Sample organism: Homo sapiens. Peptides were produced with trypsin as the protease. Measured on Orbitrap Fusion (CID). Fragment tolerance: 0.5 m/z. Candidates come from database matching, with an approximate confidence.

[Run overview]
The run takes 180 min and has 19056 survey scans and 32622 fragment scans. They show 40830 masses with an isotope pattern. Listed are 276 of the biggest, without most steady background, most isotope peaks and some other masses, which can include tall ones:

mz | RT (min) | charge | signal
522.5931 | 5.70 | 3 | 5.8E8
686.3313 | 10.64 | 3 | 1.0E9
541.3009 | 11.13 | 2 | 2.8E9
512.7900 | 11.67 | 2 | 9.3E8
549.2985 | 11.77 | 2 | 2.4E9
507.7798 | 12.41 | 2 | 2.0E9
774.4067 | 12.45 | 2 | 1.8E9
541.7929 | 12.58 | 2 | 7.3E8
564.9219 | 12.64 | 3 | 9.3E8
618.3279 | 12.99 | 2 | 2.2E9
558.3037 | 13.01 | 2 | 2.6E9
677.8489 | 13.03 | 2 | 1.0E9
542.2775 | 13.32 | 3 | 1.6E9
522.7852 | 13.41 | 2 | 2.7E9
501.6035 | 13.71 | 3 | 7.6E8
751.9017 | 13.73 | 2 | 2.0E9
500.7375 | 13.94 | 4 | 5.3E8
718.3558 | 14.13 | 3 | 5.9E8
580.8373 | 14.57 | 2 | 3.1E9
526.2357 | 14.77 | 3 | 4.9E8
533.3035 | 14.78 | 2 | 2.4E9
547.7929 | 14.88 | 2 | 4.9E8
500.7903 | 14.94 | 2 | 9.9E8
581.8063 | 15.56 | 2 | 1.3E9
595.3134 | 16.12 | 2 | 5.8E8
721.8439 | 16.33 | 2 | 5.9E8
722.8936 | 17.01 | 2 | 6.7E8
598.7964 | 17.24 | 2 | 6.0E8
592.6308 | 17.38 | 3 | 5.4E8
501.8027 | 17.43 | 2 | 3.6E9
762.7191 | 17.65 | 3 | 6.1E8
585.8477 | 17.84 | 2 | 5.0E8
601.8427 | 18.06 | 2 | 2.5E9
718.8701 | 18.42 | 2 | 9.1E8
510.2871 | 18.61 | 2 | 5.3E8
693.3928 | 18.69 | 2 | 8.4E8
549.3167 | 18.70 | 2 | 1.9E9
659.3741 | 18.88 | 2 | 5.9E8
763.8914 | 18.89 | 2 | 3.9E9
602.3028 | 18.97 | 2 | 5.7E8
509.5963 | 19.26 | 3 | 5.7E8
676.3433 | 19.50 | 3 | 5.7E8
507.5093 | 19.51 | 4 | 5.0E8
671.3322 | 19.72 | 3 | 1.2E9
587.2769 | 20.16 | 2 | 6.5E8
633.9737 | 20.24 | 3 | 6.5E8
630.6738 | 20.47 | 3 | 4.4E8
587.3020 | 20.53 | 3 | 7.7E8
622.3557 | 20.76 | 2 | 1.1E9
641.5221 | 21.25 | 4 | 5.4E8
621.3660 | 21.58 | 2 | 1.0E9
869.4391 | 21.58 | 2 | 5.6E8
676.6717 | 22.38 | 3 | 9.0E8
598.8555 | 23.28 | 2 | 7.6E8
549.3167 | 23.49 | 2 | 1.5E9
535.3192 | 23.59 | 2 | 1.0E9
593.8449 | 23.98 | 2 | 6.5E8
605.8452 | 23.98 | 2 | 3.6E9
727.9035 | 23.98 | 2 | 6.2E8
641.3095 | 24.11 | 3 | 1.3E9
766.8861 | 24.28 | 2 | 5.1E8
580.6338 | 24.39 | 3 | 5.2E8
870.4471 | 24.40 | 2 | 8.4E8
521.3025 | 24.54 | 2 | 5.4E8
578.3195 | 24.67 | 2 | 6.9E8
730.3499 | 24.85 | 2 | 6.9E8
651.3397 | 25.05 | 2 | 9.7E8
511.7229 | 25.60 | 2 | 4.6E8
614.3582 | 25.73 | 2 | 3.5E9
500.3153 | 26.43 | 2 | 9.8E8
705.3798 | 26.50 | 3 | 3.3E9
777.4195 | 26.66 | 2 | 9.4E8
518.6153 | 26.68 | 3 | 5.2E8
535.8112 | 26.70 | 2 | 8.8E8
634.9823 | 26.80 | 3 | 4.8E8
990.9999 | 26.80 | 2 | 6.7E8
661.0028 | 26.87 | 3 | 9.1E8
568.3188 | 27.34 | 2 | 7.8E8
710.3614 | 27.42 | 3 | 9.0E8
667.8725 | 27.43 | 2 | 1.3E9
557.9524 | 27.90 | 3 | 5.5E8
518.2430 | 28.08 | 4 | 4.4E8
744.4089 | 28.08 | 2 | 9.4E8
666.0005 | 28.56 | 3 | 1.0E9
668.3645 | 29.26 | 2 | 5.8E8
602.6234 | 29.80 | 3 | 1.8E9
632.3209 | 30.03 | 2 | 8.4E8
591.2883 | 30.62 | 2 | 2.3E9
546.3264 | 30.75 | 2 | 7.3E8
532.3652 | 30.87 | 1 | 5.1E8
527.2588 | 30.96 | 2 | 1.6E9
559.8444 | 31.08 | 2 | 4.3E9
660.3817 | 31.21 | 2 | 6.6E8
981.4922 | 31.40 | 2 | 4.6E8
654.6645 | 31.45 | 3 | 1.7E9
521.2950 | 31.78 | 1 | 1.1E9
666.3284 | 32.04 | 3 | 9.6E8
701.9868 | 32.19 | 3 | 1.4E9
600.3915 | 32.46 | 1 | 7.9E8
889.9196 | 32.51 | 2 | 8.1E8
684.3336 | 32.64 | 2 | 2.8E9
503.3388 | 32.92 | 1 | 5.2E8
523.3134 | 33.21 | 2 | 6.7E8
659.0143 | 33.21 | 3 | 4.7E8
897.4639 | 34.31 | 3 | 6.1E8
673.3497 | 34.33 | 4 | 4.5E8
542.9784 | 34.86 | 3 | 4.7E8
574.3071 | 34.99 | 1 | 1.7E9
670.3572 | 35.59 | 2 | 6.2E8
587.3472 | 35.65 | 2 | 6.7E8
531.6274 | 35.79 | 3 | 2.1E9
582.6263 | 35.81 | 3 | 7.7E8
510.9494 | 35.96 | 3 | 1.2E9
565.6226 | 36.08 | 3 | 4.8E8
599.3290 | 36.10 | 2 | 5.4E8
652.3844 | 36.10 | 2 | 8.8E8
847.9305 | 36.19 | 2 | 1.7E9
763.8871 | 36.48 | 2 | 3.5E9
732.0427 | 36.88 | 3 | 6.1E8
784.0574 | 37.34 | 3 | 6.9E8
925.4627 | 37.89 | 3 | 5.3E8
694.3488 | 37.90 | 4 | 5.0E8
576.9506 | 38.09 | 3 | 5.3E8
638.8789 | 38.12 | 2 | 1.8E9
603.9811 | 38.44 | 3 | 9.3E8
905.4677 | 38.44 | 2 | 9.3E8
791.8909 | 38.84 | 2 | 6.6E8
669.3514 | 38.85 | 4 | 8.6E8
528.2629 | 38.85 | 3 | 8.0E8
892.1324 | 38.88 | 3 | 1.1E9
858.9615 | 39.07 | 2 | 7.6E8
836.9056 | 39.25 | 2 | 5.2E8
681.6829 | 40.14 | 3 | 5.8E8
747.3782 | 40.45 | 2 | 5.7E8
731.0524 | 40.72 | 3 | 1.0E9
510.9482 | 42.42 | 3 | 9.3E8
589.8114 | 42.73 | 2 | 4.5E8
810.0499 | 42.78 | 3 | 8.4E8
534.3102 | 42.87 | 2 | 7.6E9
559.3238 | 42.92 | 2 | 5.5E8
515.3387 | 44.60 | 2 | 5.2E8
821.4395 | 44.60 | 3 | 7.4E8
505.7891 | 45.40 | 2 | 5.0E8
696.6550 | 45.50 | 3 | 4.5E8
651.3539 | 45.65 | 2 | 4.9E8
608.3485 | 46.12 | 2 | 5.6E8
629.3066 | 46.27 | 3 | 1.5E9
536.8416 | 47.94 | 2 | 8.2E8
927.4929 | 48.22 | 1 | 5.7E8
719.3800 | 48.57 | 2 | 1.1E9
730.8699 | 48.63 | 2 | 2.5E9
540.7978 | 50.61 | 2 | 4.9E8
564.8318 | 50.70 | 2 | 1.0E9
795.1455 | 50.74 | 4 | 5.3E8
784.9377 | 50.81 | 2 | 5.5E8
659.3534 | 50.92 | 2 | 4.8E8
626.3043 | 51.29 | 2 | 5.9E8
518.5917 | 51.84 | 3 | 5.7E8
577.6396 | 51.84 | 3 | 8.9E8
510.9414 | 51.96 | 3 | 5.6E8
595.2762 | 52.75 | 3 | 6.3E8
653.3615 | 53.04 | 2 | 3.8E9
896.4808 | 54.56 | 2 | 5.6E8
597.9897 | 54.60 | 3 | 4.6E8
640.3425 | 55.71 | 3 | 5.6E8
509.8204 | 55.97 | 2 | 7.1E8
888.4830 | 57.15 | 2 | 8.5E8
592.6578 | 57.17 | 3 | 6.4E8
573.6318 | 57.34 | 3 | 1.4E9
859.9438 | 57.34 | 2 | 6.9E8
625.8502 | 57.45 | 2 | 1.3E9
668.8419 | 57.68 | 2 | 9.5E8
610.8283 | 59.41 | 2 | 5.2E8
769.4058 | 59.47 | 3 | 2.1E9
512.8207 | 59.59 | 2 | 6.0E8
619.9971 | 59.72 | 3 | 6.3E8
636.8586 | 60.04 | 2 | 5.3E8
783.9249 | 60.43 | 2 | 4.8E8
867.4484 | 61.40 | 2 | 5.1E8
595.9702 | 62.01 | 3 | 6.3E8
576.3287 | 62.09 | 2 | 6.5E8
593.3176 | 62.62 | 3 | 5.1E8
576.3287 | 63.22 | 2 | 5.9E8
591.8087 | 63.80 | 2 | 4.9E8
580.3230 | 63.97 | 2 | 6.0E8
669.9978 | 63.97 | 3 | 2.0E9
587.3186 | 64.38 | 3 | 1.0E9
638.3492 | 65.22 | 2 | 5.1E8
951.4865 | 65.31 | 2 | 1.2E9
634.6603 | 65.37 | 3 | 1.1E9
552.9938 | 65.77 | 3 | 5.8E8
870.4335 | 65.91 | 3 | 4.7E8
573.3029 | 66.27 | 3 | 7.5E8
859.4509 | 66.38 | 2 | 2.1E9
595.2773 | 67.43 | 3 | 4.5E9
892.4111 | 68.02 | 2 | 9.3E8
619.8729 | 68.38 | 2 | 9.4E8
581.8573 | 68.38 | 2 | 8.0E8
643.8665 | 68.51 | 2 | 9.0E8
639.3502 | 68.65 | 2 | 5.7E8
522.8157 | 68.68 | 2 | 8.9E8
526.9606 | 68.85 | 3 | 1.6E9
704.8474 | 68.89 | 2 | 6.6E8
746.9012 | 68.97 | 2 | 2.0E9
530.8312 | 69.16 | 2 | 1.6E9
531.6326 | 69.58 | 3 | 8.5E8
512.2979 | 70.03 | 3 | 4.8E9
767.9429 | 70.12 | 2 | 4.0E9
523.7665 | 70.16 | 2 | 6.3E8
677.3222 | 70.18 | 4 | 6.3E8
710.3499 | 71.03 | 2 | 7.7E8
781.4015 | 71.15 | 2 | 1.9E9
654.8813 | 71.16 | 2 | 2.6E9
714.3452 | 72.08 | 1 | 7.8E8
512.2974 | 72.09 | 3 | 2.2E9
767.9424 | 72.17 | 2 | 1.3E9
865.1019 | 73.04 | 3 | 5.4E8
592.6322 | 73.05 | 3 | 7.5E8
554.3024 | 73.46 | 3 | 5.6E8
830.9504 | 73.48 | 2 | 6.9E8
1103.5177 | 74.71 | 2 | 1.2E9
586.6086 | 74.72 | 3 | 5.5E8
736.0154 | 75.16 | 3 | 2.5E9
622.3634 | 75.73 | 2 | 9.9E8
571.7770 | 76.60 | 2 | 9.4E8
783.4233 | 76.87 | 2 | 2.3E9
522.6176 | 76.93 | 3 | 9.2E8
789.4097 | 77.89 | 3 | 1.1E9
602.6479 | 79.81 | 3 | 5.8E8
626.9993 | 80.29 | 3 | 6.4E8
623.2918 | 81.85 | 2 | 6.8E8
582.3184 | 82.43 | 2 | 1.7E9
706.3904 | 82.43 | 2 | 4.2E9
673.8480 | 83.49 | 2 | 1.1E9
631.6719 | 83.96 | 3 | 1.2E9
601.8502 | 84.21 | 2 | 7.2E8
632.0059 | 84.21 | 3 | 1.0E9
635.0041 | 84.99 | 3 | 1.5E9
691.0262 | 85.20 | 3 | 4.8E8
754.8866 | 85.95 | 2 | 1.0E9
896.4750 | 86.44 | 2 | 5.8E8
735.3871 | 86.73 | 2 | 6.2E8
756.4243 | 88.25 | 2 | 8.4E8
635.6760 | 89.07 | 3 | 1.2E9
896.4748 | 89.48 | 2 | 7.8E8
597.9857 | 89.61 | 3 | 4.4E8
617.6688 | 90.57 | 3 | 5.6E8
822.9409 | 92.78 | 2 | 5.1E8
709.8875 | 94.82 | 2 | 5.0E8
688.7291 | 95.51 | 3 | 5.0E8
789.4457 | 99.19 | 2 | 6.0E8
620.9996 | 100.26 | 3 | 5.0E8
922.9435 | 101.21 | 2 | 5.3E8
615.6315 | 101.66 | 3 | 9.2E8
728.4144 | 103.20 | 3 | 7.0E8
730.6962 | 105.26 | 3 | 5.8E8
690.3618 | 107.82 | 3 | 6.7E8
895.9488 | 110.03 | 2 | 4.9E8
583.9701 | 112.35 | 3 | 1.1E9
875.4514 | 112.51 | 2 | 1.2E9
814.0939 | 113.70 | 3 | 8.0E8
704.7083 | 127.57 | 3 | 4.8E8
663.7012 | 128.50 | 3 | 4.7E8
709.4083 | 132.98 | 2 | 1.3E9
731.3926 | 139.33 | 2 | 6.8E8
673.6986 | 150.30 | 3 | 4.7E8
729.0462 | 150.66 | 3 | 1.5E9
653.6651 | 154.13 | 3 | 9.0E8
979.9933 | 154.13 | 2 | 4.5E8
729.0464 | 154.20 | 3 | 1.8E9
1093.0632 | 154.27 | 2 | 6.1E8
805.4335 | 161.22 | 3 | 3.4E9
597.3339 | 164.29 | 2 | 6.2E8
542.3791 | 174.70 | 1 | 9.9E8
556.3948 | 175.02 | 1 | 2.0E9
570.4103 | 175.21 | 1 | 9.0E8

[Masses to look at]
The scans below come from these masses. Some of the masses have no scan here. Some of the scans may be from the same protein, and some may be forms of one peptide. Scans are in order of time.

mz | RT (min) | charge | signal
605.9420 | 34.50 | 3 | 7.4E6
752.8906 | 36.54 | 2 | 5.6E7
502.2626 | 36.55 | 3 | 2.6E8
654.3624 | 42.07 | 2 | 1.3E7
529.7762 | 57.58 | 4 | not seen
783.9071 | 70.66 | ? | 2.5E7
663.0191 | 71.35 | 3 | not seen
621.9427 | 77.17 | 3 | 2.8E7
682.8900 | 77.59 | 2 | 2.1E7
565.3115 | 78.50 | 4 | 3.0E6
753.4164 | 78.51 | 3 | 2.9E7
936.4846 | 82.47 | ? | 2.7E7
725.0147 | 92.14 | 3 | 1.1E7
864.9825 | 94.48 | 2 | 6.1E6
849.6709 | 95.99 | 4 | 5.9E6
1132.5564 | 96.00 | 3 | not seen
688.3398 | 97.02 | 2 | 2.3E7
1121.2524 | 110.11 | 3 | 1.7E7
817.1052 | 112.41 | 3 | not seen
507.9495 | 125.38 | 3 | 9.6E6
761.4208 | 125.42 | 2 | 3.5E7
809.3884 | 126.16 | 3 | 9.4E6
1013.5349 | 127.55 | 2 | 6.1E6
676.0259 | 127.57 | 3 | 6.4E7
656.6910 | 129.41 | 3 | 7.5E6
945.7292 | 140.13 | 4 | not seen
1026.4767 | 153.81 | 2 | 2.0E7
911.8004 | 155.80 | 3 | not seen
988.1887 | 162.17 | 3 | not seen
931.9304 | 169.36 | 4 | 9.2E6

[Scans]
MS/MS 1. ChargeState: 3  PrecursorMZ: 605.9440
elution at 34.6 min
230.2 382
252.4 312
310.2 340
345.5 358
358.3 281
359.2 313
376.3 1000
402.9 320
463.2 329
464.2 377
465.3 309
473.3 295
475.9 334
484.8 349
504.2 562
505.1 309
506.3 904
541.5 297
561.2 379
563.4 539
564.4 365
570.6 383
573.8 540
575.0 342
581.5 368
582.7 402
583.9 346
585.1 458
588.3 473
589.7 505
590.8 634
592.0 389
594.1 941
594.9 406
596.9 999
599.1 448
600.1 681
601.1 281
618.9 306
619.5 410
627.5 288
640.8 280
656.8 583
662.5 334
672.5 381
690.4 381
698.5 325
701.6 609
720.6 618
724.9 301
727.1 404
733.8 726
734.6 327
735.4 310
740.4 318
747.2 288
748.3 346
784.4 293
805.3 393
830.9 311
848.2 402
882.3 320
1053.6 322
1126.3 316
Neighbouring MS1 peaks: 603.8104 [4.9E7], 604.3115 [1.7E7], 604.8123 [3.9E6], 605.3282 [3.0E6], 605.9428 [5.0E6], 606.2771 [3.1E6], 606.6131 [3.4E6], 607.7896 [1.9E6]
Marked peaks:
y(1)	376.3
y(2)	504.2
y(4)	690.4
y(5)	805.3
y(6)++	484.8
y(7)++	541.5
b(7)	848.2
b(8)++	506.3
b(9)	1126.3
b(10)++	599.1
b(12)++	720.6
y(1)-H2O	358.3
b(11)++ or y(9)++	656.8
precursor-H2O+++	600.1
Assignment: WC[+57.0215]GTTQNYDADQK[+229.1629]
Certainty: 99%
Source protein: Fibronectin (FN1, P02751)

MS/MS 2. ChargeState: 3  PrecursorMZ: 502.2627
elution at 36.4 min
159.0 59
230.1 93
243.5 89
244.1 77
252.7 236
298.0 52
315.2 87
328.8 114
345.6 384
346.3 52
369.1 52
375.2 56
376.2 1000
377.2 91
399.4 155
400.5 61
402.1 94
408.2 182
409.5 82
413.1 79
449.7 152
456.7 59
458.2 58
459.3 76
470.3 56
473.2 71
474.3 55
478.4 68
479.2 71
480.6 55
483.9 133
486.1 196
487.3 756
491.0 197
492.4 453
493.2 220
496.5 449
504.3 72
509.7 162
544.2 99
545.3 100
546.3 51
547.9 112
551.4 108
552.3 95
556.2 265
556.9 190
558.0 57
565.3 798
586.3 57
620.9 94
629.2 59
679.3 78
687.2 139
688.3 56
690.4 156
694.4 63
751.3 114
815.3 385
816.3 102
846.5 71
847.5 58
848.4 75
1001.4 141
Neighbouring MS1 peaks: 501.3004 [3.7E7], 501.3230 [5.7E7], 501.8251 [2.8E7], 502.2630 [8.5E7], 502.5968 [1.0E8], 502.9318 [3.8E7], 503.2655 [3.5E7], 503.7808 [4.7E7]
Marked peaks:
y(1)	376.2
y(2)	504.3
y(2)++	252.7
y(3)	690.4
y(3)++	345.6
y(8)++	620.9
b(3)	402.1
b(6)	687.2
b(7)	815.3
b(7)++	408.2
b(8)	1001.4
b(9)++	565.3
y(2)-NH3	487.3
b(7)-H2O++	399.4
b(8)-H2O++	492.4
b(9)-H2O++	556.2
a(4)	473.2
precursor-H2O+++	496.5
imm. W	159.0
y(1) 13C	377.2
b(6) 13C	688.3
b(7) 13C	816.3
Assignment: TYHVGEQWQK[+229.1629]
Certainty: 99%
Source protein: Fibronectin (FN1, P02751)

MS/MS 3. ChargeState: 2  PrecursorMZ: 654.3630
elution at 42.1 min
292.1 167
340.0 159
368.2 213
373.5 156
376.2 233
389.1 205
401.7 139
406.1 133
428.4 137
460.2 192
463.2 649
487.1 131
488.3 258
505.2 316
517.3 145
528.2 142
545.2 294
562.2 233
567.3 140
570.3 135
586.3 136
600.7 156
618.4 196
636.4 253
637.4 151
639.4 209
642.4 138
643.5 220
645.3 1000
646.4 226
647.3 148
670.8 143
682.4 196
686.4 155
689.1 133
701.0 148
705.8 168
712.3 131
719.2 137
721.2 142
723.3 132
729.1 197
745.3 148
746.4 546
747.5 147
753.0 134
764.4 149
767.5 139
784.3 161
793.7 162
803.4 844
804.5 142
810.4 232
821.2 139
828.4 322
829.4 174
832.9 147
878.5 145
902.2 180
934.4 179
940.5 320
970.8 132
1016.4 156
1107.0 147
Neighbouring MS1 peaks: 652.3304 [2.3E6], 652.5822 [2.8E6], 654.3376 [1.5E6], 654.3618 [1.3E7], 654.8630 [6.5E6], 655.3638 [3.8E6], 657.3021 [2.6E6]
Marked peaks:
y(1)	376.2
y(2)	463.2
y(5)	746.4
y(6)	803.4
y(8)	1016.4
b(2)	292.1
b(3)	406.1
b(4)	505.2
b(5)	562.2
b(3)-NH3	389.1
b(4)-H2O	487.1
b(5)-NH3 or y(3)-NH3	545.2
precursor-H2O++	645.3
y(5) 13C	747.5
y(6) 13C	804.5
Assignment: QYNVGPSVSK[+229.1629]
Certainty: 99%
Source protein: Fibronectin (FN1, P02751)

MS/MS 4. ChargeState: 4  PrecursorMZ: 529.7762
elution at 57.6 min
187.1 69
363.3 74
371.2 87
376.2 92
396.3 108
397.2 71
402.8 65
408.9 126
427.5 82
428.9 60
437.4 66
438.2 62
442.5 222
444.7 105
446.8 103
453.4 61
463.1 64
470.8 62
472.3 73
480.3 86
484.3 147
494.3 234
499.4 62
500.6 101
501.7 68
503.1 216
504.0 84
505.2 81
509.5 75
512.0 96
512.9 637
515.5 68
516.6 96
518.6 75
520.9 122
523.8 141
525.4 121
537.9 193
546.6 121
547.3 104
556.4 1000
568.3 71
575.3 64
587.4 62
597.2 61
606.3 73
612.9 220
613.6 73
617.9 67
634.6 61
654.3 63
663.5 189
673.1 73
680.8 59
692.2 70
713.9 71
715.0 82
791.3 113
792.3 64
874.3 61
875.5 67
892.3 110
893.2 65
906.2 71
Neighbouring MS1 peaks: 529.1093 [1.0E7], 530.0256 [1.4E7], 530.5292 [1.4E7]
Marked peaks:
y(1)	376.2
y(6)++	484.3
y(7)++	512.9
y(8)++	556.4
y(9)++	612.9
y(9)+++	408.9
y(10)++	663.5
b(7)	692.2
b(8)	791.3
b(8)++	396.3
b(9)	892.3
b(9)++	446.8
b(10)++	503.1
b(11)++	546.6
b(12)++	575.3
b(9)-H2O	874.3
b(10)-H2O++	494.3
b(11)-H2O++	537.9
precursor-H2O++++	525.4
b(8) 13C	792.3
b(9) 13C	893.2
Assignment: VPGHEDGVTISGLEPDHK[+229.1629]
Certainty: 99%
Source protein: Tenascin-X (TNXB, P22105)

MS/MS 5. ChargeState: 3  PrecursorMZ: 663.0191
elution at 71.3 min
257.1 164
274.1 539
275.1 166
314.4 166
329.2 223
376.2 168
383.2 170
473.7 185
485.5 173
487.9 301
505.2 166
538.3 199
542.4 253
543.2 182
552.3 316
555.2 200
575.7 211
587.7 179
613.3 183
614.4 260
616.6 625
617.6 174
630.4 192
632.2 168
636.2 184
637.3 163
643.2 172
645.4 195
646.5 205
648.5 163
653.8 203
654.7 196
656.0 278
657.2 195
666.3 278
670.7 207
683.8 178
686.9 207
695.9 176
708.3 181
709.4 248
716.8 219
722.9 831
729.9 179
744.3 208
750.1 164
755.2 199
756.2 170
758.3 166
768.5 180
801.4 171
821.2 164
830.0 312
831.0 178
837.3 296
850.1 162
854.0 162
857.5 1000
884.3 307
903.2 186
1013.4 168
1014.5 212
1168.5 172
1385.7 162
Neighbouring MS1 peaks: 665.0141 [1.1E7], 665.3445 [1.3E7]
Marked peaks:
y(2)	274.1
y(5)	543.2
y(7)	755.2
y(8)	884.3
y(9)	1013.4
y(10)++	575.7
y(14)++	716.8
y(16)++	830.0
b(3)	555.2
b(5)	709.4
b(7)	837.3
b(8)++	487.9
b(9)++	552.3
b(10)++	616.6
b(11)++	666.3
b(12)++	722.9
b(15)++	857.5
Assignment: [+229.1629]-VPEGPGAHEEVLPGDVR
Certainty: 99%
Source protein: Tenascin-X (TNXB, P22105)

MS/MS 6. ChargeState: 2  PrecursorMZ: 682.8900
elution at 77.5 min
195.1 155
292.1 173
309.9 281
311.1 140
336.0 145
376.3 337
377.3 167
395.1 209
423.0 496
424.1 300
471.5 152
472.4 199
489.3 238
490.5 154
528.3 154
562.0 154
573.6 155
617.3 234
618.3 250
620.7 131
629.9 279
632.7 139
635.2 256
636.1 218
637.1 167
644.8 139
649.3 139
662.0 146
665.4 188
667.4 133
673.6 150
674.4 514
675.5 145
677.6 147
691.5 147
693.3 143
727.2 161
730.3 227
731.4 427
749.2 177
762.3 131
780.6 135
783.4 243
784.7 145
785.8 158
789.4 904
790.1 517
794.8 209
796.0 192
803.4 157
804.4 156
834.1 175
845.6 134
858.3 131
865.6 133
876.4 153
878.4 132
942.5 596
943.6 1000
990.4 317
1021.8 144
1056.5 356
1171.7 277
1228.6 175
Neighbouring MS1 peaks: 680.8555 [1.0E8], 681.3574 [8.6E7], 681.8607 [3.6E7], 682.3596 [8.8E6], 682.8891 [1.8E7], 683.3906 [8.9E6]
Marked peaks:
y(1)	376.3
y(2)	489.3
y(3)	617.3
y(4)	730.3
y(5)	845.6
y(6)	942.5
y(7)++	528.3
b(2)	195.1
b(3)	309.9
b(4)	423.0
b(6)	635.2
b(8)	876.4
b(3)-H2O	292.1
b(8)-H2O	858.3
a(4)	395.1
Assignment: HGDLPDIQIK[+229.1629]
Certainty: 99%
Source protein: DNA-dependent protein kinase catalytic subunit (PRKDC, P78527)

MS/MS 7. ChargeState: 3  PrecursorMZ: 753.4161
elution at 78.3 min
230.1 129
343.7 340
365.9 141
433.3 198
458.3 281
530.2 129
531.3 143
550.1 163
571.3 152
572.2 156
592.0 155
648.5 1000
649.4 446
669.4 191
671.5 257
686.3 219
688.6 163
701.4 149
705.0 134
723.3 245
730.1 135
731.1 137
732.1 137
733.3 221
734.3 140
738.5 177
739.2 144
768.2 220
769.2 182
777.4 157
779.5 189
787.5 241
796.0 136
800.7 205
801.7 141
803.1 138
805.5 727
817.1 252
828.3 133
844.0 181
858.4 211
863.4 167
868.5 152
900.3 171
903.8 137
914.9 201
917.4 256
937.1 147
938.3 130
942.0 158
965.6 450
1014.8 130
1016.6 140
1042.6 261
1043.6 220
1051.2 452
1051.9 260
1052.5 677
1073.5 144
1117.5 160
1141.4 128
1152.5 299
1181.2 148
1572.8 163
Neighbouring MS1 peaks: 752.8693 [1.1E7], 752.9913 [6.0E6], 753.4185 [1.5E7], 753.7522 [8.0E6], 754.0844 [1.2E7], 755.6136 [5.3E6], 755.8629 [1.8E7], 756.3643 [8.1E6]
Marked peaks:
y(4)	686.3
y(4)++	343.7
y(8)	1042.6
y(11)++	671.5
y(13)++	779.5
y(14)++	844.0
y(16)++	937.1
y(17)++	965.6
b(4)	572.2
b(5)	701.4
b(7)	917.4
b(8)	1016.6
b(9)	1117.5
b(14)	1572.8
b(17)++	942.0
y(4)-NH3	669.4
y(9)++ or y(3)-H2O	571.3
y(8) 13C	1043.6
Assignment: [+229.1629]-VGGEESEVTVGGLEPGRK[+229.1629]
Certainty: 99%
Source protein: Tenascin-X (TNXB, P22105)

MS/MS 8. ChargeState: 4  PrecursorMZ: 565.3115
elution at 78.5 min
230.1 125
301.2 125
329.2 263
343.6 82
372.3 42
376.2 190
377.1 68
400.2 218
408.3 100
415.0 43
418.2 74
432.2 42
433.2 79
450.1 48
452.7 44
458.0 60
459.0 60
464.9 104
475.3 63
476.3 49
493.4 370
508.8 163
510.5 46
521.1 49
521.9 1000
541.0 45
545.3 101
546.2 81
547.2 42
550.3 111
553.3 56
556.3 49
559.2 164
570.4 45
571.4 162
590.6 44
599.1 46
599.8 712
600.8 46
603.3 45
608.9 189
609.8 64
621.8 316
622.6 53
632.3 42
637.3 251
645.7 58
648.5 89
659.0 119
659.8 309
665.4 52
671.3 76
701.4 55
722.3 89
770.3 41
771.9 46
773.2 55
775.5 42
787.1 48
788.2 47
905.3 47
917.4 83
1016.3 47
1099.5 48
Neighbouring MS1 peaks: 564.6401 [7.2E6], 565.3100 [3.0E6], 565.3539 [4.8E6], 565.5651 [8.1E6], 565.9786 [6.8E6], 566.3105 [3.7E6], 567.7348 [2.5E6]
Same neutral mass as scan 7, at another charge and at about the same time. Recurring here: that scan's b(5), b(7), b(8), y(4)++ and y(11)++.
Marked peaks:
y(1)	376.2
y(4)++	343.6
y(5)++	408.3
y(6)++	464.9
y(7)++	493.4
y(8)++	521.9
y(10)++	621.8
y(11)++	671.3
b(1)	329.2
b(5)	701.4
b(7)	917.4
b(8)	1016.3
b(8)++	508.8
b(9)++	559.2
b(10)++	608.9
b(11)++	637.3
b(13)++	722.3
b(9)-H2O++	550.3
b(10)-H2O++	599.8
a(1)	301.2
y(9)++ or y(3)-H2O	571.4
y(1) 13C	377.1
Assignment: [+229.1629]-VGGEESEVTVGGLEPGRK[+229.1629]
Certainty: 90%
Source protein: Tenascin-X (TNXB, P22105)

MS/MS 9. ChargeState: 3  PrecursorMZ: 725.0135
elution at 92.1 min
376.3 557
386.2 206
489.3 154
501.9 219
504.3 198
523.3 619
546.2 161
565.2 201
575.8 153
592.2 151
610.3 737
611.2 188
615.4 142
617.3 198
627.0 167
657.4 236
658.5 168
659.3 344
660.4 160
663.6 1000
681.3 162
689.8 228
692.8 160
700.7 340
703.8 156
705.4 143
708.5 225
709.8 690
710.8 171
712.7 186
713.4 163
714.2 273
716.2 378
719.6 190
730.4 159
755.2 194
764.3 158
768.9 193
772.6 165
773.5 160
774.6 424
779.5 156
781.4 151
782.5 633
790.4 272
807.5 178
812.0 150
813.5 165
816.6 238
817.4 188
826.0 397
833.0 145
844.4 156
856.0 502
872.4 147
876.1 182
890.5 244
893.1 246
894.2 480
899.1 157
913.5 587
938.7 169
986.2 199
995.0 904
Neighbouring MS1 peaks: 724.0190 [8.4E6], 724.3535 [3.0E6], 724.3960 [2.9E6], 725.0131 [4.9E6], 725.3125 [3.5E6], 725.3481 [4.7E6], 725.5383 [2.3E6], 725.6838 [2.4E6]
Marked peaks:
y(1)	376.3
y(2)	523.3
y(3)	610.3
y(8)++	617.3
y(9)++	681.3
y(10)++	709.8
y(11)++	774.6
y(12)++	856.0
y(13)++	913.5
y(14)++	995.0
y(14)+++	663.6
b(6)	755.2
b(13)++	782.5
b(14)++	826.0
y(4)-H2O	705.4
y(3) 13C	611.2
Assignment: ALYDYEGQEHDELSFK[+229.1629]
Certainty: 99%
Source protein: Protein kinase C and casein kinase substrate in neurons protein 2 (PACSIN2, Q9UNF0)

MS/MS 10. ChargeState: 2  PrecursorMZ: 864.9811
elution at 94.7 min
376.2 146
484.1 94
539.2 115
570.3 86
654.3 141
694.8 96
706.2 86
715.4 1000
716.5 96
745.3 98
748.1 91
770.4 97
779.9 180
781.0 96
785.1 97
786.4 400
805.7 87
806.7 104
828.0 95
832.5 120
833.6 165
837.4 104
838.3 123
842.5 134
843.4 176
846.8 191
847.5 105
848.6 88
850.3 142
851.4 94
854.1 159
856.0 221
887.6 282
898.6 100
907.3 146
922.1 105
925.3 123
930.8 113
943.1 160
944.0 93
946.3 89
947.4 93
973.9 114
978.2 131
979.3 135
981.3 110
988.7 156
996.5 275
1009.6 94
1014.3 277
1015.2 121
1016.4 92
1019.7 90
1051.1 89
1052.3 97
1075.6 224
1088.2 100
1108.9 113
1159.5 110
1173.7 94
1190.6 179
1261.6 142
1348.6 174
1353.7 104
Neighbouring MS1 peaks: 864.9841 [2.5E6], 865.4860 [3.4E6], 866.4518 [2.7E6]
Marked peaks:
y(1)	376.2
y(4)	715.4
y(5)	786.4
y(6)	887.6
y(7)	988.7
y(8)	1075.6
y(9)	1190.6
y(10)	1261.6
y(11)	1348.6
y(13)++	779.9
b(6)	539.2
b(7)	654.3
b(9)	842.5
b(11)	1014.3
b(14)	1353.7
b(11)-H2O	996.5
precursor-H2O++	856.0
y(4) 13C	716.5
b(11) 13C	1015.2
Assignment: LGPISADSTTAPLEK[+229.1629]
Certainty: 99%
Source protein: Tenascin-X (TNXB, P22105)

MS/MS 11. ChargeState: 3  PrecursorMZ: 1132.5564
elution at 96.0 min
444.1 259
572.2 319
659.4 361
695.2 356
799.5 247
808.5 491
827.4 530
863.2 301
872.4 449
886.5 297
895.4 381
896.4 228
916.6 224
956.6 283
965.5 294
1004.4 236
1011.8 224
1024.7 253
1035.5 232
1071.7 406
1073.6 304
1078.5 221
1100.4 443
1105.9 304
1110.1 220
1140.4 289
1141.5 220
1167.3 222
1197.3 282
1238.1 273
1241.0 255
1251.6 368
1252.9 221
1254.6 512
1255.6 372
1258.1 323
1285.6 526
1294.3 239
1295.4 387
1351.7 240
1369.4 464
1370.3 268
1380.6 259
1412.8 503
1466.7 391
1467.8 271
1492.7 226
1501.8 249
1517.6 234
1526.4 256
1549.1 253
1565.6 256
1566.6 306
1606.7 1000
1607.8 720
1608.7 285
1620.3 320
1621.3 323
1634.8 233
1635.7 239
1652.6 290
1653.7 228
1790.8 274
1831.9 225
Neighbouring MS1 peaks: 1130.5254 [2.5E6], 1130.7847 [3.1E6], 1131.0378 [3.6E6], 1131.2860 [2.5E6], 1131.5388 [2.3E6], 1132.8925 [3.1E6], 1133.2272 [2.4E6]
Marked peaks:
y(4)	695.2
y(5)	808.5
y(7)	1035.5
y(9)	1251.6
y(10)	1380.6
y(12)	1606.7
y(13)++	872.4
y(15)++	965.5
y(17)++	1071.7
y(23)++	1369.4
y(24)++	1412.8
y(26)++	1526.4
b(2)	444.1
b(3)	572.2
b(4)	659.4
b(6)	827.4
b(9)	1140.4
b(10)	1254.6
b(11)	1351.7
b(12)	1466.7
b(13)	1565.6
b(14)	1652.6
b(15)++	895.4
b(21)++	1238.1
y(11)-NH3	1492.7
y(15)-H2O++	956.6
b(14)-H2O	1634.8
b(15)-H2O++	886.5
b(26)-H2O++	1501.8
a(6)	799.5
b(9) 13C	1141.5
b(10) 13C	1255.6
b(12) 13C	1467.8
b(13) 13C	1566.6
y(12) 13C	1607.8
b(14)-H2O 13C	1635.7
b(14) 13C	1653.7
Assignment: [+229.1629]-DVQSPAPSENPDVSHPEEESNIIMSTK[+229.1629]
Certainty: 99%
Source protein: Thiamine transporter 2 (SLC19A3, Q9BZV2)

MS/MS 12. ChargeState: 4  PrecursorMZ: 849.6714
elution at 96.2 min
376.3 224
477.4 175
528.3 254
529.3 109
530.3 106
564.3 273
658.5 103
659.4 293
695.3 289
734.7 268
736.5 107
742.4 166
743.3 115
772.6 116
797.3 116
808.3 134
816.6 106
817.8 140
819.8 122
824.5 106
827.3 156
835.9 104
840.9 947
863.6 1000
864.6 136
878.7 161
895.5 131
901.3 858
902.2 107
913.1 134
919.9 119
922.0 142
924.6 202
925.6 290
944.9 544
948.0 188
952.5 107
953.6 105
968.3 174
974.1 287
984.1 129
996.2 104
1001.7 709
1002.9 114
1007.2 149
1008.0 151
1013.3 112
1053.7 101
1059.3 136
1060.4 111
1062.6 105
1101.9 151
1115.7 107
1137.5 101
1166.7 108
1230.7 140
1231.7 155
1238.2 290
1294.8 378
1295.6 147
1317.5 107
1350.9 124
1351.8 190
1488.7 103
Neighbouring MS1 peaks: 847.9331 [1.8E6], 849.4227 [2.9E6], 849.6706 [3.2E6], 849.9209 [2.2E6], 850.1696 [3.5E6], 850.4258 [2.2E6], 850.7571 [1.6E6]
Same neutral mass as scan 11, in a different charge state and at about the same time. The peaks in common include that scan's b(4), b(15)++, b(21)++, y(4) and y(5).
Marked peaks:
y(1)	376.3
y(2)	477.4
y(3)	564.3
y(4)	695.3
y(5)	808.3
b(4)	659.4
b(7)	924.6
b(15)++	895.5
b(19)++	1137.5
b(21)++	1238.2
b(22)++	1294.8
b(6) or b(14)++	827.3
Assignment: [+229.1629]-DVQSPAPSENPDVSHPEEESNIIMSTK[+229.1629]
Certainty: 99%
Source protein: Thiamine transporter 2 (SLC19A3, Q9BZV2)

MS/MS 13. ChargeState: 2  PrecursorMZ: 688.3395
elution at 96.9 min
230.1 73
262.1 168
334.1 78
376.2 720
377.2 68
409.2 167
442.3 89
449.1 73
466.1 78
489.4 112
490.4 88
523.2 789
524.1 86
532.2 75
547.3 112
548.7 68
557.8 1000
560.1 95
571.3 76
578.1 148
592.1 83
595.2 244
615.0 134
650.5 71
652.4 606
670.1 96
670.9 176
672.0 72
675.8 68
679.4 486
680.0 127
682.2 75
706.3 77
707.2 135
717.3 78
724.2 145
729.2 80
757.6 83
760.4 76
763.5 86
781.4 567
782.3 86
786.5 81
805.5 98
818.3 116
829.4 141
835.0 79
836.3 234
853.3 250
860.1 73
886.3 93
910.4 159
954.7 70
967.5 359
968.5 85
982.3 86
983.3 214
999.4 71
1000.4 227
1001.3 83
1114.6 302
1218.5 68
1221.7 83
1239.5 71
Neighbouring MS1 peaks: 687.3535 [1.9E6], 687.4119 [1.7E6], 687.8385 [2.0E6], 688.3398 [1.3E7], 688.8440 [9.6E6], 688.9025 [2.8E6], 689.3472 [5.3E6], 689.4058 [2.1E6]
Marked peaks:
y(1)	376.2
y(2)	523.2
y(3)	652.4
y(4)	781.4
y(5)	910.4
y(6)	967.5
y(7)	1114.6
y(7)++	557.8
y(8)++	615.0
b(2)	262.1
b(3)	409.2
b(4)	466.1
b(5)	595.2
b(6)	724.2
b(7)	853.3
b(8)	1000.4
y(7)-H2O++	548.7
b(4)-NH3	449.1
b(5)-NH3	578.1
b(6)-H2O	706.3
b(6)-NH3	707.2
b(7)-NH3	836.3
b(8)-H2O	982.3
b(8)-NH3	983.3
precursor-H2O++	679.4
y(1) 13C	377.2
y(2) 13C	524.1
y(4) 13C	782.3
y(6) 13C	968.5
b(8) 13C	1001.3
Assignment: FNFGEEEFK[+229.1629]
Certainty: 99%
Source protein: ATP-dependent RNA helicase DDX1 (DDX1, Q92499)

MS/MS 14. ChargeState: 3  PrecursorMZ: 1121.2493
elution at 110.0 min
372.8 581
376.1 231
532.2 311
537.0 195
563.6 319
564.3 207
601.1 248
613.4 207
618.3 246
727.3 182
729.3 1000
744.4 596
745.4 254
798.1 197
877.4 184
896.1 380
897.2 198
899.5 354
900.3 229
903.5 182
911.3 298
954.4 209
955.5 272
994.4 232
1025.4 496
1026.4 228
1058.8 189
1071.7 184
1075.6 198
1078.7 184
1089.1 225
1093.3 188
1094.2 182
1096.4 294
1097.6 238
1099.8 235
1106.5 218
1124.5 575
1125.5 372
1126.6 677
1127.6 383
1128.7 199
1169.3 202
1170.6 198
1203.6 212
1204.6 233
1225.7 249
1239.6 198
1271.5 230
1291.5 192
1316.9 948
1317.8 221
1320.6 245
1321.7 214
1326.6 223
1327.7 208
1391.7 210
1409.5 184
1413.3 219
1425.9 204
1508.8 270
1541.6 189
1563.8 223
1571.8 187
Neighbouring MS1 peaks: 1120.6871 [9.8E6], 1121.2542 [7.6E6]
Marked peaks:
y(1)	376.1
y(2)	532.2
y(4)	744.4
y(4)++	372.8
y(8)	1126.6
y(9)	1225.7
y(9)++	613.4
y(10)	1326.6
y(11)	1425.9
y(14)++	899.5
y(23)++	1316.9
y(25)++	1409.5
y(27)++	1508.8
b(4)	601.1
b(5)	729.3
b(7)	954.4
b(8)	1025.4
b(9)	1124.5
b(11)	1320.6
b(12)	1391.7
b(14)	1563.8
y(4)-NH3	727.3
y(6)-NH3	955.5
b(9)-H2O	1106.5
b(10)-H2O	1203.6
y(4) 13C	745.4
b(8) 13C	1026.4
b(9) 13C	1125.5
y(8) 13C	1127.6
b(11) 13C	1321.7
y(10) 13C	1327.7
Assignment: [+229.1629]-DAQGQPQAVPVAGDENEVTVPGLDPDRK[+229.1629] as its M+1 isotope
Certainty: 75%
Could also be: [+229.1629]-DAQGQPQAVPVAGDEN[+0.9840]EVTVPGLDPDRK[+229.1629] 10%
Source protein: Tenascin-X (TNXB, P22105)

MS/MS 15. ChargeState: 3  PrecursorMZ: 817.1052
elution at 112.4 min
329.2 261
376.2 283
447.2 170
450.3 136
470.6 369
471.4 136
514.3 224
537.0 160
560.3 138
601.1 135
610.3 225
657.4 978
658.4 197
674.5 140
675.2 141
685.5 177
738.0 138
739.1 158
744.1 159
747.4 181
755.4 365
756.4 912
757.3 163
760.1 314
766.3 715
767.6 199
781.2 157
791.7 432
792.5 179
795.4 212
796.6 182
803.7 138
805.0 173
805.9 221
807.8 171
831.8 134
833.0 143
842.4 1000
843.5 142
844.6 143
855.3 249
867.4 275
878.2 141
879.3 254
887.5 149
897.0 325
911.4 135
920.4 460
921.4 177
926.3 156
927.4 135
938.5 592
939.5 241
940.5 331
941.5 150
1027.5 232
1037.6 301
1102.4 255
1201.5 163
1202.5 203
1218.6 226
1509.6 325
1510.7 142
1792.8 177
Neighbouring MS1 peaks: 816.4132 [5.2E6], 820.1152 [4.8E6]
Marked peaks:
y(1)	376.2
y(2)	447.2
y(3)	560.3
y(4)	657.4
y(4)++	329.2
y(7)	940.5
y(8)	1027.5
y(8)++	514.3
y(12)++	756.4
y(13)++	791.7
y(14)++	842.4
y(16)++	920.4
b(7)	610.3
b(9)	766.3
b(10)	867.4
b(11)	938.5
b(16)	1509.6
b(16)++	755.4
b(17)++	803.7
b(19)	1792.8
b(19)++	897.0
b(22)++	1037.6
y(16)-H2O++	911.4
y(4) 13C	658.4
b(11) 13C	939.5
y(7) 13C	941.5
b(16) 13C	1510.7
Assignment: VGPVSAVGVTAPEEESPDAPLAK[+229.1629]
Certainty: 99%
Source protein: Tenascin-X (TNXB, P22105)

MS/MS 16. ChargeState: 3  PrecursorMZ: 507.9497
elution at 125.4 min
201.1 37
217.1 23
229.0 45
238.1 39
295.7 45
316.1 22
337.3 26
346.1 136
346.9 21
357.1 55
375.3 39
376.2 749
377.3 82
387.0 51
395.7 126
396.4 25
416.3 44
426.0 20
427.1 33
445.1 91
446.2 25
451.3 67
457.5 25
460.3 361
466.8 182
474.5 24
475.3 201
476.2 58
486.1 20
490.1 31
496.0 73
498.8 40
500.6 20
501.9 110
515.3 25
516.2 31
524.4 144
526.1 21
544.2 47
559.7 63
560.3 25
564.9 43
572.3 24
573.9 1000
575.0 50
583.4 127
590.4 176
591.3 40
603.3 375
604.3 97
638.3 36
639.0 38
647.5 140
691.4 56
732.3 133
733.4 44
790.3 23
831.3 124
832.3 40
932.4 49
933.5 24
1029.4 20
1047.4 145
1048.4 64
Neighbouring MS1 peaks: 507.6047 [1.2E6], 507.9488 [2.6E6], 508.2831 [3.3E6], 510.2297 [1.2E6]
Marked peaks:
y(1)	376.2
y(2)	475.3
y(3)	590.4
y(4)	691.4
y(4)++	346.1
y(5)++	395.7
y(6)++	460.3
y(8)++	583.4
y(9)++	647.5
b(2)	229.0
b(3)	357.1
b(5)	603.3
b(6)	732.3
b(7)	831.3
b(7)++	416.3
b(8)	932.4
b(8)++	466.8
b(9)	1047.4
b(9)++	524.4
b(10)++	573.9
y(3)-H2O	572.3
b(9)-H2O	1029.4
a(2)	201.1
precursor-H2O+++	501.9
y(1) 13C	377.3
y(3) 13C	591.3
b(5) 13C	604.3
b(6) 13C	733.4
b(7) 13C	832.3
b(8) 13C	933.5
b(9) 13C	1048.4
Assignment: DLQFVEVTDVK[+229.1629]
Certainty: 99%
Source protein: Fibronectin (FN1, P02751)

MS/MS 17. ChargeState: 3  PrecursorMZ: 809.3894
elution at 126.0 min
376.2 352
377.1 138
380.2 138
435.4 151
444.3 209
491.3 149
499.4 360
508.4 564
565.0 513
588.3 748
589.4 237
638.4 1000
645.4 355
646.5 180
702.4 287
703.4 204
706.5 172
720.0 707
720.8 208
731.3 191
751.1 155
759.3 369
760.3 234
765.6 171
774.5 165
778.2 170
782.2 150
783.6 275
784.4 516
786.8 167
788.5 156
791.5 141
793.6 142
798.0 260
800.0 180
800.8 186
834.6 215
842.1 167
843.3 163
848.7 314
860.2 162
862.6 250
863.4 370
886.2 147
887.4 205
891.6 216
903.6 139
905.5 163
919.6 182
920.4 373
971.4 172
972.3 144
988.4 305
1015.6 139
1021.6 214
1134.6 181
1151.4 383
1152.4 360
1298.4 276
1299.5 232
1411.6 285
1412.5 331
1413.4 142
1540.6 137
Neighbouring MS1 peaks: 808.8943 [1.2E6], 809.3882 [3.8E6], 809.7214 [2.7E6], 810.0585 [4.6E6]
Marked peaks:
y(1)	376.2
y(2)	491.3
y(3)	588.3
y(4)	645.4
y(5)	702.4
y(6)	759.3
y(6)++	380.2
y(7)	887.4
y(7)++	444.3
y(8)	1015.6
y(8)++	508.4
y(9)++	565.0
y(10)++	638.4
y(11)++	720.0
y(12)++	784.4
y(13)++	848.7
y(14)++	905.5
b(6)	731.3
b(7)	860.2
b(8)	988.4
b(9)	1151.4
b(10)	1298.4
b(11)	1411.6
b(11)++	706.5
b(13)++	834.6
b(14)++	863.4
b(15)++	891.6
b(16)++	920.4
b(8)-NH3	971.4
y(3) 13C	589.4
y(4) 13C	646.5
y(6) 13C	760.3
b(10) 13C	1299.5
Assignment: IDC[+57.0215]DNLEQYFIQQGGGPDK[+229.1629]
Certainty: 99%
Source protein: ATP-dependent RNA helicase DDX1 (DDX1, Q92499)

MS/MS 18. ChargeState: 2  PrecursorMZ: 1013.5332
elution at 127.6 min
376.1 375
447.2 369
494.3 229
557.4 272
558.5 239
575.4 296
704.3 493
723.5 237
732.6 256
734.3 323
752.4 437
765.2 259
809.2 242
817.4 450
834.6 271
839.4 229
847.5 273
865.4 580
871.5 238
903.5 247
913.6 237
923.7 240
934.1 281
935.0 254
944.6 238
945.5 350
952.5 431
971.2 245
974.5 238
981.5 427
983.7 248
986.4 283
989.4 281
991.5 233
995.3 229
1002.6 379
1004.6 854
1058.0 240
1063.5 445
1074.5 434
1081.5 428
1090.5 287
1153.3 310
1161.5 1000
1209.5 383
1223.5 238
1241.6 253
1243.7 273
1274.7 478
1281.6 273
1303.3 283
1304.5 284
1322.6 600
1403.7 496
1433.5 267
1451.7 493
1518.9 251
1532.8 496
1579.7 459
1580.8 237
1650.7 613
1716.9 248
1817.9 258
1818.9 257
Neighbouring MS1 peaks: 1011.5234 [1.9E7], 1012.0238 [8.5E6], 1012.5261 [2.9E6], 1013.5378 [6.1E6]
Marked peaks:
y(1)	376.1
y(2)	447.2
y(3)	575.4
y(4)	704.3
y(5)	817.4
y(6)	945.5
y(7)	1074.5
y(8)	1161.5
y(9)	1274.7
y(10)	1403.7
y(11)	1532.8
y(13)	1716.9
y(14)	1817.9
b(5)	494.3
b(7)	752.4
b(8)	865.4
b(9)	952.5
b(10)	1081.5
b(11)	1209.5
b(12)	1322.6
b(13)	1451.7
b(14)	1579.7
b(15)	1650.7
y(3)-H2O	557.4
b(7)-H2O	734.3
b(10)-H2O	1063.5
precursor-H2O++	1004.6
b(14) 13C	1580.8
y(14) 13C	1818.9
Assignment: HATALEELSEQLEQAK[+229.1629]
Certainty: 99%
Source protein: Myosin-10 (MYH10, P35580)

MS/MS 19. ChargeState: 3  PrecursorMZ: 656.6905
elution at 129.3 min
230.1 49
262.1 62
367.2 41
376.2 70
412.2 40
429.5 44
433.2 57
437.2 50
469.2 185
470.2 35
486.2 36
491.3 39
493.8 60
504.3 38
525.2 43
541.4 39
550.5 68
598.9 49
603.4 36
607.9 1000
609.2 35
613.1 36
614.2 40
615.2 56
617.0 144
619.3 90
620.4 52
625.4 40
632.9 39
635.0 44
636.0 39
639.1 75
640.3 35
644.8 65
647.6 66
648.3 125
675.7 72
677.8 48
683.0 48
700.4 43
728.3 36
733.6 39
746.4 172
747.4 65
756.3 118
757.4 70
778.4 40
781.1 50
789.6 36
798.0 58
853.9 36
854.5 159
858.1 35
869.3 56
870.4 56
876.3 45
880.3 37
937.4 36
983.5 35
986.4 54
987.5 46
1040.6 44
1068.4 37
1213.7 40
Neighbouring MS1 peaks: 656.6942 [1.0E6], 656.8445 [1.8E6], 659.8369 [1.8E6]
Marked peaks:
y(2)	262.1
y(4)	504.3
y(5)	619.3
y(6)	756.3
y(7)	869.3
b(3)	615.2
b(4)	728.3
b(6)	986.4
b(7)++	550.5
b(11)++	789.6
b(12)++	853.9
b(2)-NH3	469.2
b(2)-NH3 13C	470.2
y(6) 13C	757.4
Assignment: K[+229.1629]QELEEILHDLESR
Certainty: 95%
Source protein: Myosin-10 (MYH10, P35580)

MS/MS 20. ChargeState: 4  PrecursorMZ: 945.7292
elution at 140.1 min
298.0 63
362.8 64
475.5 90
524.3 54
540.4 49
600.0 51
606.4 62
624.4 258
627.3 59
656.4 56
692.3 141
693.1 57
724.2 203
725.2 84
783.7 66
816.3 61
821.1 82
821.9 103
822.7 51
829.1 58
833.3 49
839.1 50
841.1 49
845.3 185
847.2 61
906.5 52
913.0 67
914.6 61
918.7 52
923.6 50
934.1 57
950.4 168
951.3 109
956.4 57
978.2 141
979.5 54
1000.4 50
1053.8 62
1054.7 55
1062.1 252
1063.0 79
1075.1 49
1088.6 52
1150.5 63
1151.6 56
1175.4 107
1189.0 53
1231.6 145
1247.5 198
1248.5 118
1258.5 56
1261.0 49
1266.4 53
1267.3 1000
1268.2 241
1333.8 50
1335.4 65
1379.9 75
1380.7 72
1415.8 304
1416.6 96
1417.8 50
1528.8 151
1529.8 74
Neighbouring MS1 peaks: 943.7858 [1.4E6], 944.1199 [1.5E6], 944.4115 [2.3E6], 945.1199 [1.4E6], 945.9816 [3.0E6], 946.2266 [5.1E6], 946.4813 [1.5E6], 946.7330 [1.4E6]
Marked peaks:
y(5)	627.3
y(6)	724.2
y(6)++	362.8
y(8)	950.4
y(11)	1247.5
y(11)++	624.4
b(10)++	606.4
b(12)++	692.3
b(17)++	978.2
b(19)++	1062.1
b(21)++	1175.4
b(22)++	1231.6
b(23)++	1267.3
b(26)++	1415.8
b(28)++	1528.8
y(6) 13C	725.2
y(8) 13C	951.3
y(11) 13C	1248.5
Assignment: [+229.1629]-RLGPVSALGMTAPEEDTPAPELAPEAPEPPEEPR
Certainty: 90%
Source protein: Tenascin-X (TNXB, P22105)

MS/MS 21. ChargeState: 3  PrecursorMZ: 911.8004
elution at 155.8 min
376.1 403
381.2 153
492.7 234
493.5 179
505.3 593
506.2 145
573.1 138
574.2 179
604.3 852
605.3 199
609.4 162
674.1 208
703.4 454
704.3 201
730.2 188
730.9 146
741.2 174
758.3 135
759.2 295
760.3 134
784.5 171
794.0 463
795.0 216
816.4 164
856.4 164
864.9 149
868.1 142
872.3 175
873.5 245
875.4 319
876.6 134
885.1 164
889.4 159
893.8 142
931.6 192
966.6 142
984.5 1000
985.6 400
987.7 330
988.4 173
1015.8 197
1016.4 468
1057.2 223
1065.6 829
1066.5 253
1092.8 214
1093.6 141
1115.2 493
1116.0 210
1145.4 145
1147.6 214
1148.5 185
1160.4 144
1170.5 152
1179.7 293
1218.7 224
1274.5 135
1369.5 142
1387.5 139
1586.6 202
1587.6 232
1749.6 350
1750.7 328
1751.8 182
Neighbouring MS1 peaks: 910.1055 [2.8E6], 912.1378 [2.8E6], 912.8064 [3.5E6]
Marked peaks:
y(1)	376.1
y(2)	505.3
y(3)	604.3
y(4)	703.4
y(5)	816.4
y(7)	984.5
y(7)++	492.7
y(8)	1147.6
y(8)++	574.2
y(9)	1218.7
y(11)++	730.9
y(15)++	931.6
y(16)++	987.7
b(5)	573.1
b(7)	759.2
b(8)	872.3
b(11)	1145.4
b(12)	1274.5
b(13)	1387.5
b(14)++	758.3
b(15)	1586.6
b(15)++	794.0
b(16)	1749.6
b(16)++	875.4
b(19)++	1016.4
b(20)++	1065.6
b(21)++	1115.2
b(22)++	1179.7
y(7)-H2O	966.6
y(14)-H2O++	864.9
b(7)-H2O	741.2
b(13)-H2O	1369.5
b(22)-H2O++	1170.5
y(2) 13C	506.2
y(3) 13C	605.3
y(4) 13C	704.3
b(7) 13C	760.3
y(7) 13C	985.6
y(8) 13C	1148.5
b(15) 13C	1587.6
b(16) 13C	1750.7
Assignment: EEENASVIDSAELQAYPALVVEK[+229.1629]
Certainty: 99%
Source protein: DNA-dependent protein kinase catalytic subunit (PRKDC, P78527)

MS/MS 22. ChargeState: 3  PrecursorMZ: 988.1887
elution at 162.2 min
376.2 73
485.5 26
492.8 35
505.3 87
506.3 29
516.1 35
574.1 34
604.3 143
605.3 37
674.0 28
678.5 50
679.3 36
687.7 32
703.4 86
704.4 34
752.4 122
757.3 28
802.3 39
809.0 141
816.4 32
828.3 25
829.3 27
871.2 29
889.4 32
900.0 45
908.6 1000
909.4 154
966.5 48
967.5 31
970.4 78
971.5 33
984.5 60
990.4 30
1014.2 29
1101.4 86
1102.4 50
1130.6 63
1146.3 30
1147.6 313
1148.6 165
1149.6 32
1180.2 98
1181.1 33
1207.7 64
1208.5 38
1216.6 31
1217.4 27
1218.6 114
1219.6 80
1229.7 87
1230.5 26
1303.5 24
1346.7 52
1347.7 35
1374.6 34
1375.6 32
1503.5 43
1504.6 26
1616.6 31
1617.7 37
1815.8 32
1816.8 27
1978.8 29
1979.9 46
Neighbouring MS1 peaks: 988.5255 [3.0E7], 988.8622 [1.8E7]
Relative to scan 21, this peptide measures about 229.16 Da heavier. Shared peaks include that scan's y(2), y(3), y(4), y(5), y(7), y(7)++, y(8) and y(9). Moved by the same mass: scan 21's b(5) to 802.3, b(8) to 1101.4, b(11) to 1374.6, b(12) to 1503.5, b(13) to 1616.6.
Marked peaks:
y(1)	376.2
y(2)	505.3
y(3)	604.3
y(4)	703.4
y(5)	816.4
y(7)	984.5
y(7)++	492.8
y(8)	1147.6
y(9)	1218.6
y(10)	1346.7
b(5)	802.3
b(6)	889.4
b(8)	1101.4
b(9)	1216.6
b(10)	1303.5
b(11)	1374.6
b(11)++	687.7
b(12)	1503.5
b(12)++	752.4
b(13)	1616.6
b(13)++	809.0
b(15)	1815.8
b(15)++	908.6
b(16)	1978.8
b(20)++	1180.2
b(21)++	1229.7
y(7)-H2O	966.5
b(6)-H2O	871.2
b(7)-H2O	970.4
y(2) 13C	506.3
y(3) 13C	605.3
y(4) 13C	704.4
b(7)-H2O 13C	971.5
b(8) 13C	1102.4
y(8) 13C	1148.6
b(9) 13C	1217.4
y(9) 13C	1219.6
y(10) 13C	1347.7
b(11) 13C	1375.6
b(12) 13C	1504.6
b(13) 13C	1617.7
b(15) 13C	1816.8
Assignment: [+229.1629]-EEENASVIDSAELQAYPALVVEK[+229.1629]
Certainty: 99%
Source protein: DNA-dependent protein kinase catalytic subunit (PRKDC, P78527)

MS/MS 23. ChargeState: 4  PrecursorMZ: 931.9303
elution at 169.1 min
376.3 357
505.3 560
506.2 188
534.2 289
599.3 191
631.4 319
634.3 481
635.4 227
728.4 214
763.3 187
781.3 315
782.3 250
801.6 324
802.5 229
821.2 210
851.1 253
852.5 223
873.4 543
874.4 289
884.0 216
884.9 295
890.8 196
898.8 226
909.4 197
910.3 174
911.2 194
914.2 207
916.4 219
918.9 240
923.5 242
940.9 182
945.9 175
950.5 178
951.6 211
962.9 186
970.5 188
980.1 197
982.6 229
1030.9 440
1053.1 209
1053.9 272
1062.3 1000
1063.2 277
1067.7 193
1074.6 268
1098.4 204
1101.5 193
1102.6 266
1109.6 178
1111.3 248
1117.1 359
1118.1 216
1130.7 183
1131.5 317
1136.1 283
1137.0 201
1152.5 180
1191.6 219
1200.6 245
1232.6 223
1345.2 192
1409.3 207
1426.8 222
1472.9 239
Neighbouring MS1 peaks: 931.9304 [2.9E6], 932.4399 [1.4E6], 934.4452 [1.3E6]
Marked peaks:
y(1)	376.3
y(2)	505.3
y(3)	634.3
y(4)	781.3
y(5)	909.4
y(7)++	599.3
y(10)++	801.6
b(6)	873.4
b(9)++	631.4
b(13)++	884.0
b(16)++	1062.3
y(4)-H2O	763.3
b(16)-H2O++	1053.1
b(7) or y(13)-H2O++	970.5
y(2) 13C	506.2
y(3) 13C	635.4
b(6) 13C	874.4
Assignment: [+229.1629]-ELDQGTPQYMENMEQVFEQC[+57.0215]QQFEEK[+229.1629] as its M+1 isotope
Certainty: 45%
Could also be: [+229.1629]-ELDQGTPQYMENMEQ[+0.9840]VFEQC[+57.0215]QQFEEK[+229.1629] 25%; [+229.1629]-ELDQGTPQYMEN[+0.9840]MEQVFEQC[+57.0215]QQFEEK[+229.1629] 10%
Source protein: Protein kinase C and casein kinase substrate in neurons protein 2 (PACSIN2, Q9UNF0), if the peptide is right

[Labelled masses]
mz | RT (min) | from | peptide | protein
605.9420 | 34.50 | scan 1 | WC[+57.0215]GTTQNYDADQK[+229.1629] | FN1
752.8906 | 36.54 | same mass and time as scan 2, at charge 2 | TYHVGEQWQK[+229.1629] | FN1
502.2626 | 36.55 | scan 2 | TYHVGEQWQK[+229.1629] | FN1
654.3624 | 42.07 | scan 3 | QYNVGPSVSK[+229.1629] | FN1
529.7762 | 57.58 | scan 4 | VPGHEDGVTISGLEPDHK[+229.1629] | TNXB
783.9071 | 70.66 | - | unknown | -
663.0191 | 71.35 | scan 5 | [+229.1629]-VPEGPGAHEEVLPGDVR | TNXB
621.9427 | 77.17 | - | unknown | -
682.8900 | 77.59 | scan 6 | HGDLPDIQIK[+229.1629] | PRKDC
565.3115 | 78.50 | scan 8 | [+229.1629]-VGGEESEVTVGGLEPGRK[+229.1629] | TNXB
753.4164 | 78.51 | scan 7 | [+229.1629]-VGGEESEVTVGGLEPGRK[+229.1629] | TNXB
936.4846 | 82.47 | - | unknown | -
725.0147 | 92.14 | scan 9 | ALYDYEGQEHDELSFK[+229.1629] | PACSIN2
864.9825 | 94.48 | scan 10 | LGPISADSTTAPLEK[+229.1629] | TNXB
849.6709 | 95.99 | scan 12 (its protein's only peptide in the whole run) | [+229.1629]-DVQSPAPSENPDVSHPEEESNIIMSTK[+229.1629] | SLC19A3 (rests on one peptide)
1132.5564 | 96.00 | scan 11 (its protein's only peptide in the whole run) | [+229.1629]-DVQSPAPSENPDVSHPEEESNIIMSTK[+229.1629] | SLC19A3 (rests on one peptide)
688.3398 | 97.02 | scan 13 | FNFGEEEFK[+229.1629] | DDX1
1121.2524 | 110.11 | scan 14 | [+229.1629]-DAQGQPQAVPVAGDENEVTVPGLDPDRK[+229.1629] as its M+1 isotope (modification uncertain) | TNXB
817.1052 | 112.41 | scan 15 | VGPVSAVGVTAPEEESPDAPLAK[+229.1629] | TNXB
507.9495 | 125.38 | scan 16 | DLQFVEVTDVK[+229.1629] | FN1
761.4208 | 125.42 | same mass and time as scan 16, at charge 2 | DLQFVEVTDVK[+229.1629] | FN1
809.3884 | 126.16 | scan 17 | IDC[+57.0215]DNLEQYFIQQGGGPDK[+229.1629] | DDX1
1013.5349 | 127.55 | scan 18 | HATALEELSEQLEQAK[+229.1629] | MYH10
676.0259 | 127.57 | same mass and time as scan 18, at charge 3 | HATALEELSEQLEQAK[+229.1629] | MYH10
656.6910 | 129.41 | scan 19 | K[+229.1629]QELEEILHDLESR | MYH10
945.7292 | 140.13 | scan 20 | [+229.1629]-RLGPVSALGMTAPEEDTPAPELAPEAPEPPEEPR | TNXB
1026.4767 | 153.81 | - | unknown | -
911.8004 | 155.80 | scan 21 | EEENASVIDSAELQAYPALVVEK[+229.1629] | PRKDC
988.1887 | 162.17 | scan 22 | [+229.1629]-EEENASVIDSAELQAYPALVVEK[+229.1629] | PRKDC
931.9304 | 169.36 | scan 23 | [+229.1629]-ELDQGTPQYMENMEQVFEQC[+57.0215]QQFEEK[+229.1629] as its M+1 isotope (only a guess) | PACSIN2, if the peptide is right

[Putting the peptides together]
- Scans 1, 2, 3 and 16: 4 peptides of Fibronectin (FN1, P02751). These scans cover residues 445-457, 912-922, 1041-1050 and 2392-2401 of its 2477 residues.
- Scans 4, 5, 7, 8, 10, 14, 15 and 20: 7 peptides of Tenascin-X (TNXB, P22105). These scans cover residues 997-1013, 1297-1324, 2141-2158, 2172-2194, 2240-2257, 3432-3446 and 3525-3558 of its 4244 residues.
- Scans 6, 21 and 22: 2 peptides of DNA-dependent protein kinase catalytic subunit (PRKDC, P78527). These scans cover residues 2777-2786 and 3427-3449 of its 4128 residues.
- Scans 13 and 17: 2 peptides of ATP-dependent RNA helicase DDX1 (DDX1, Q92499). These scans cover residues 240-248 and 517-535 of its 740 residues.
- Scans 18 and 19: 2 peptides of Myosin-10 (MYH10, P35580). These scans cover residues 917-930 and 1201-1216 of its 1976 residues.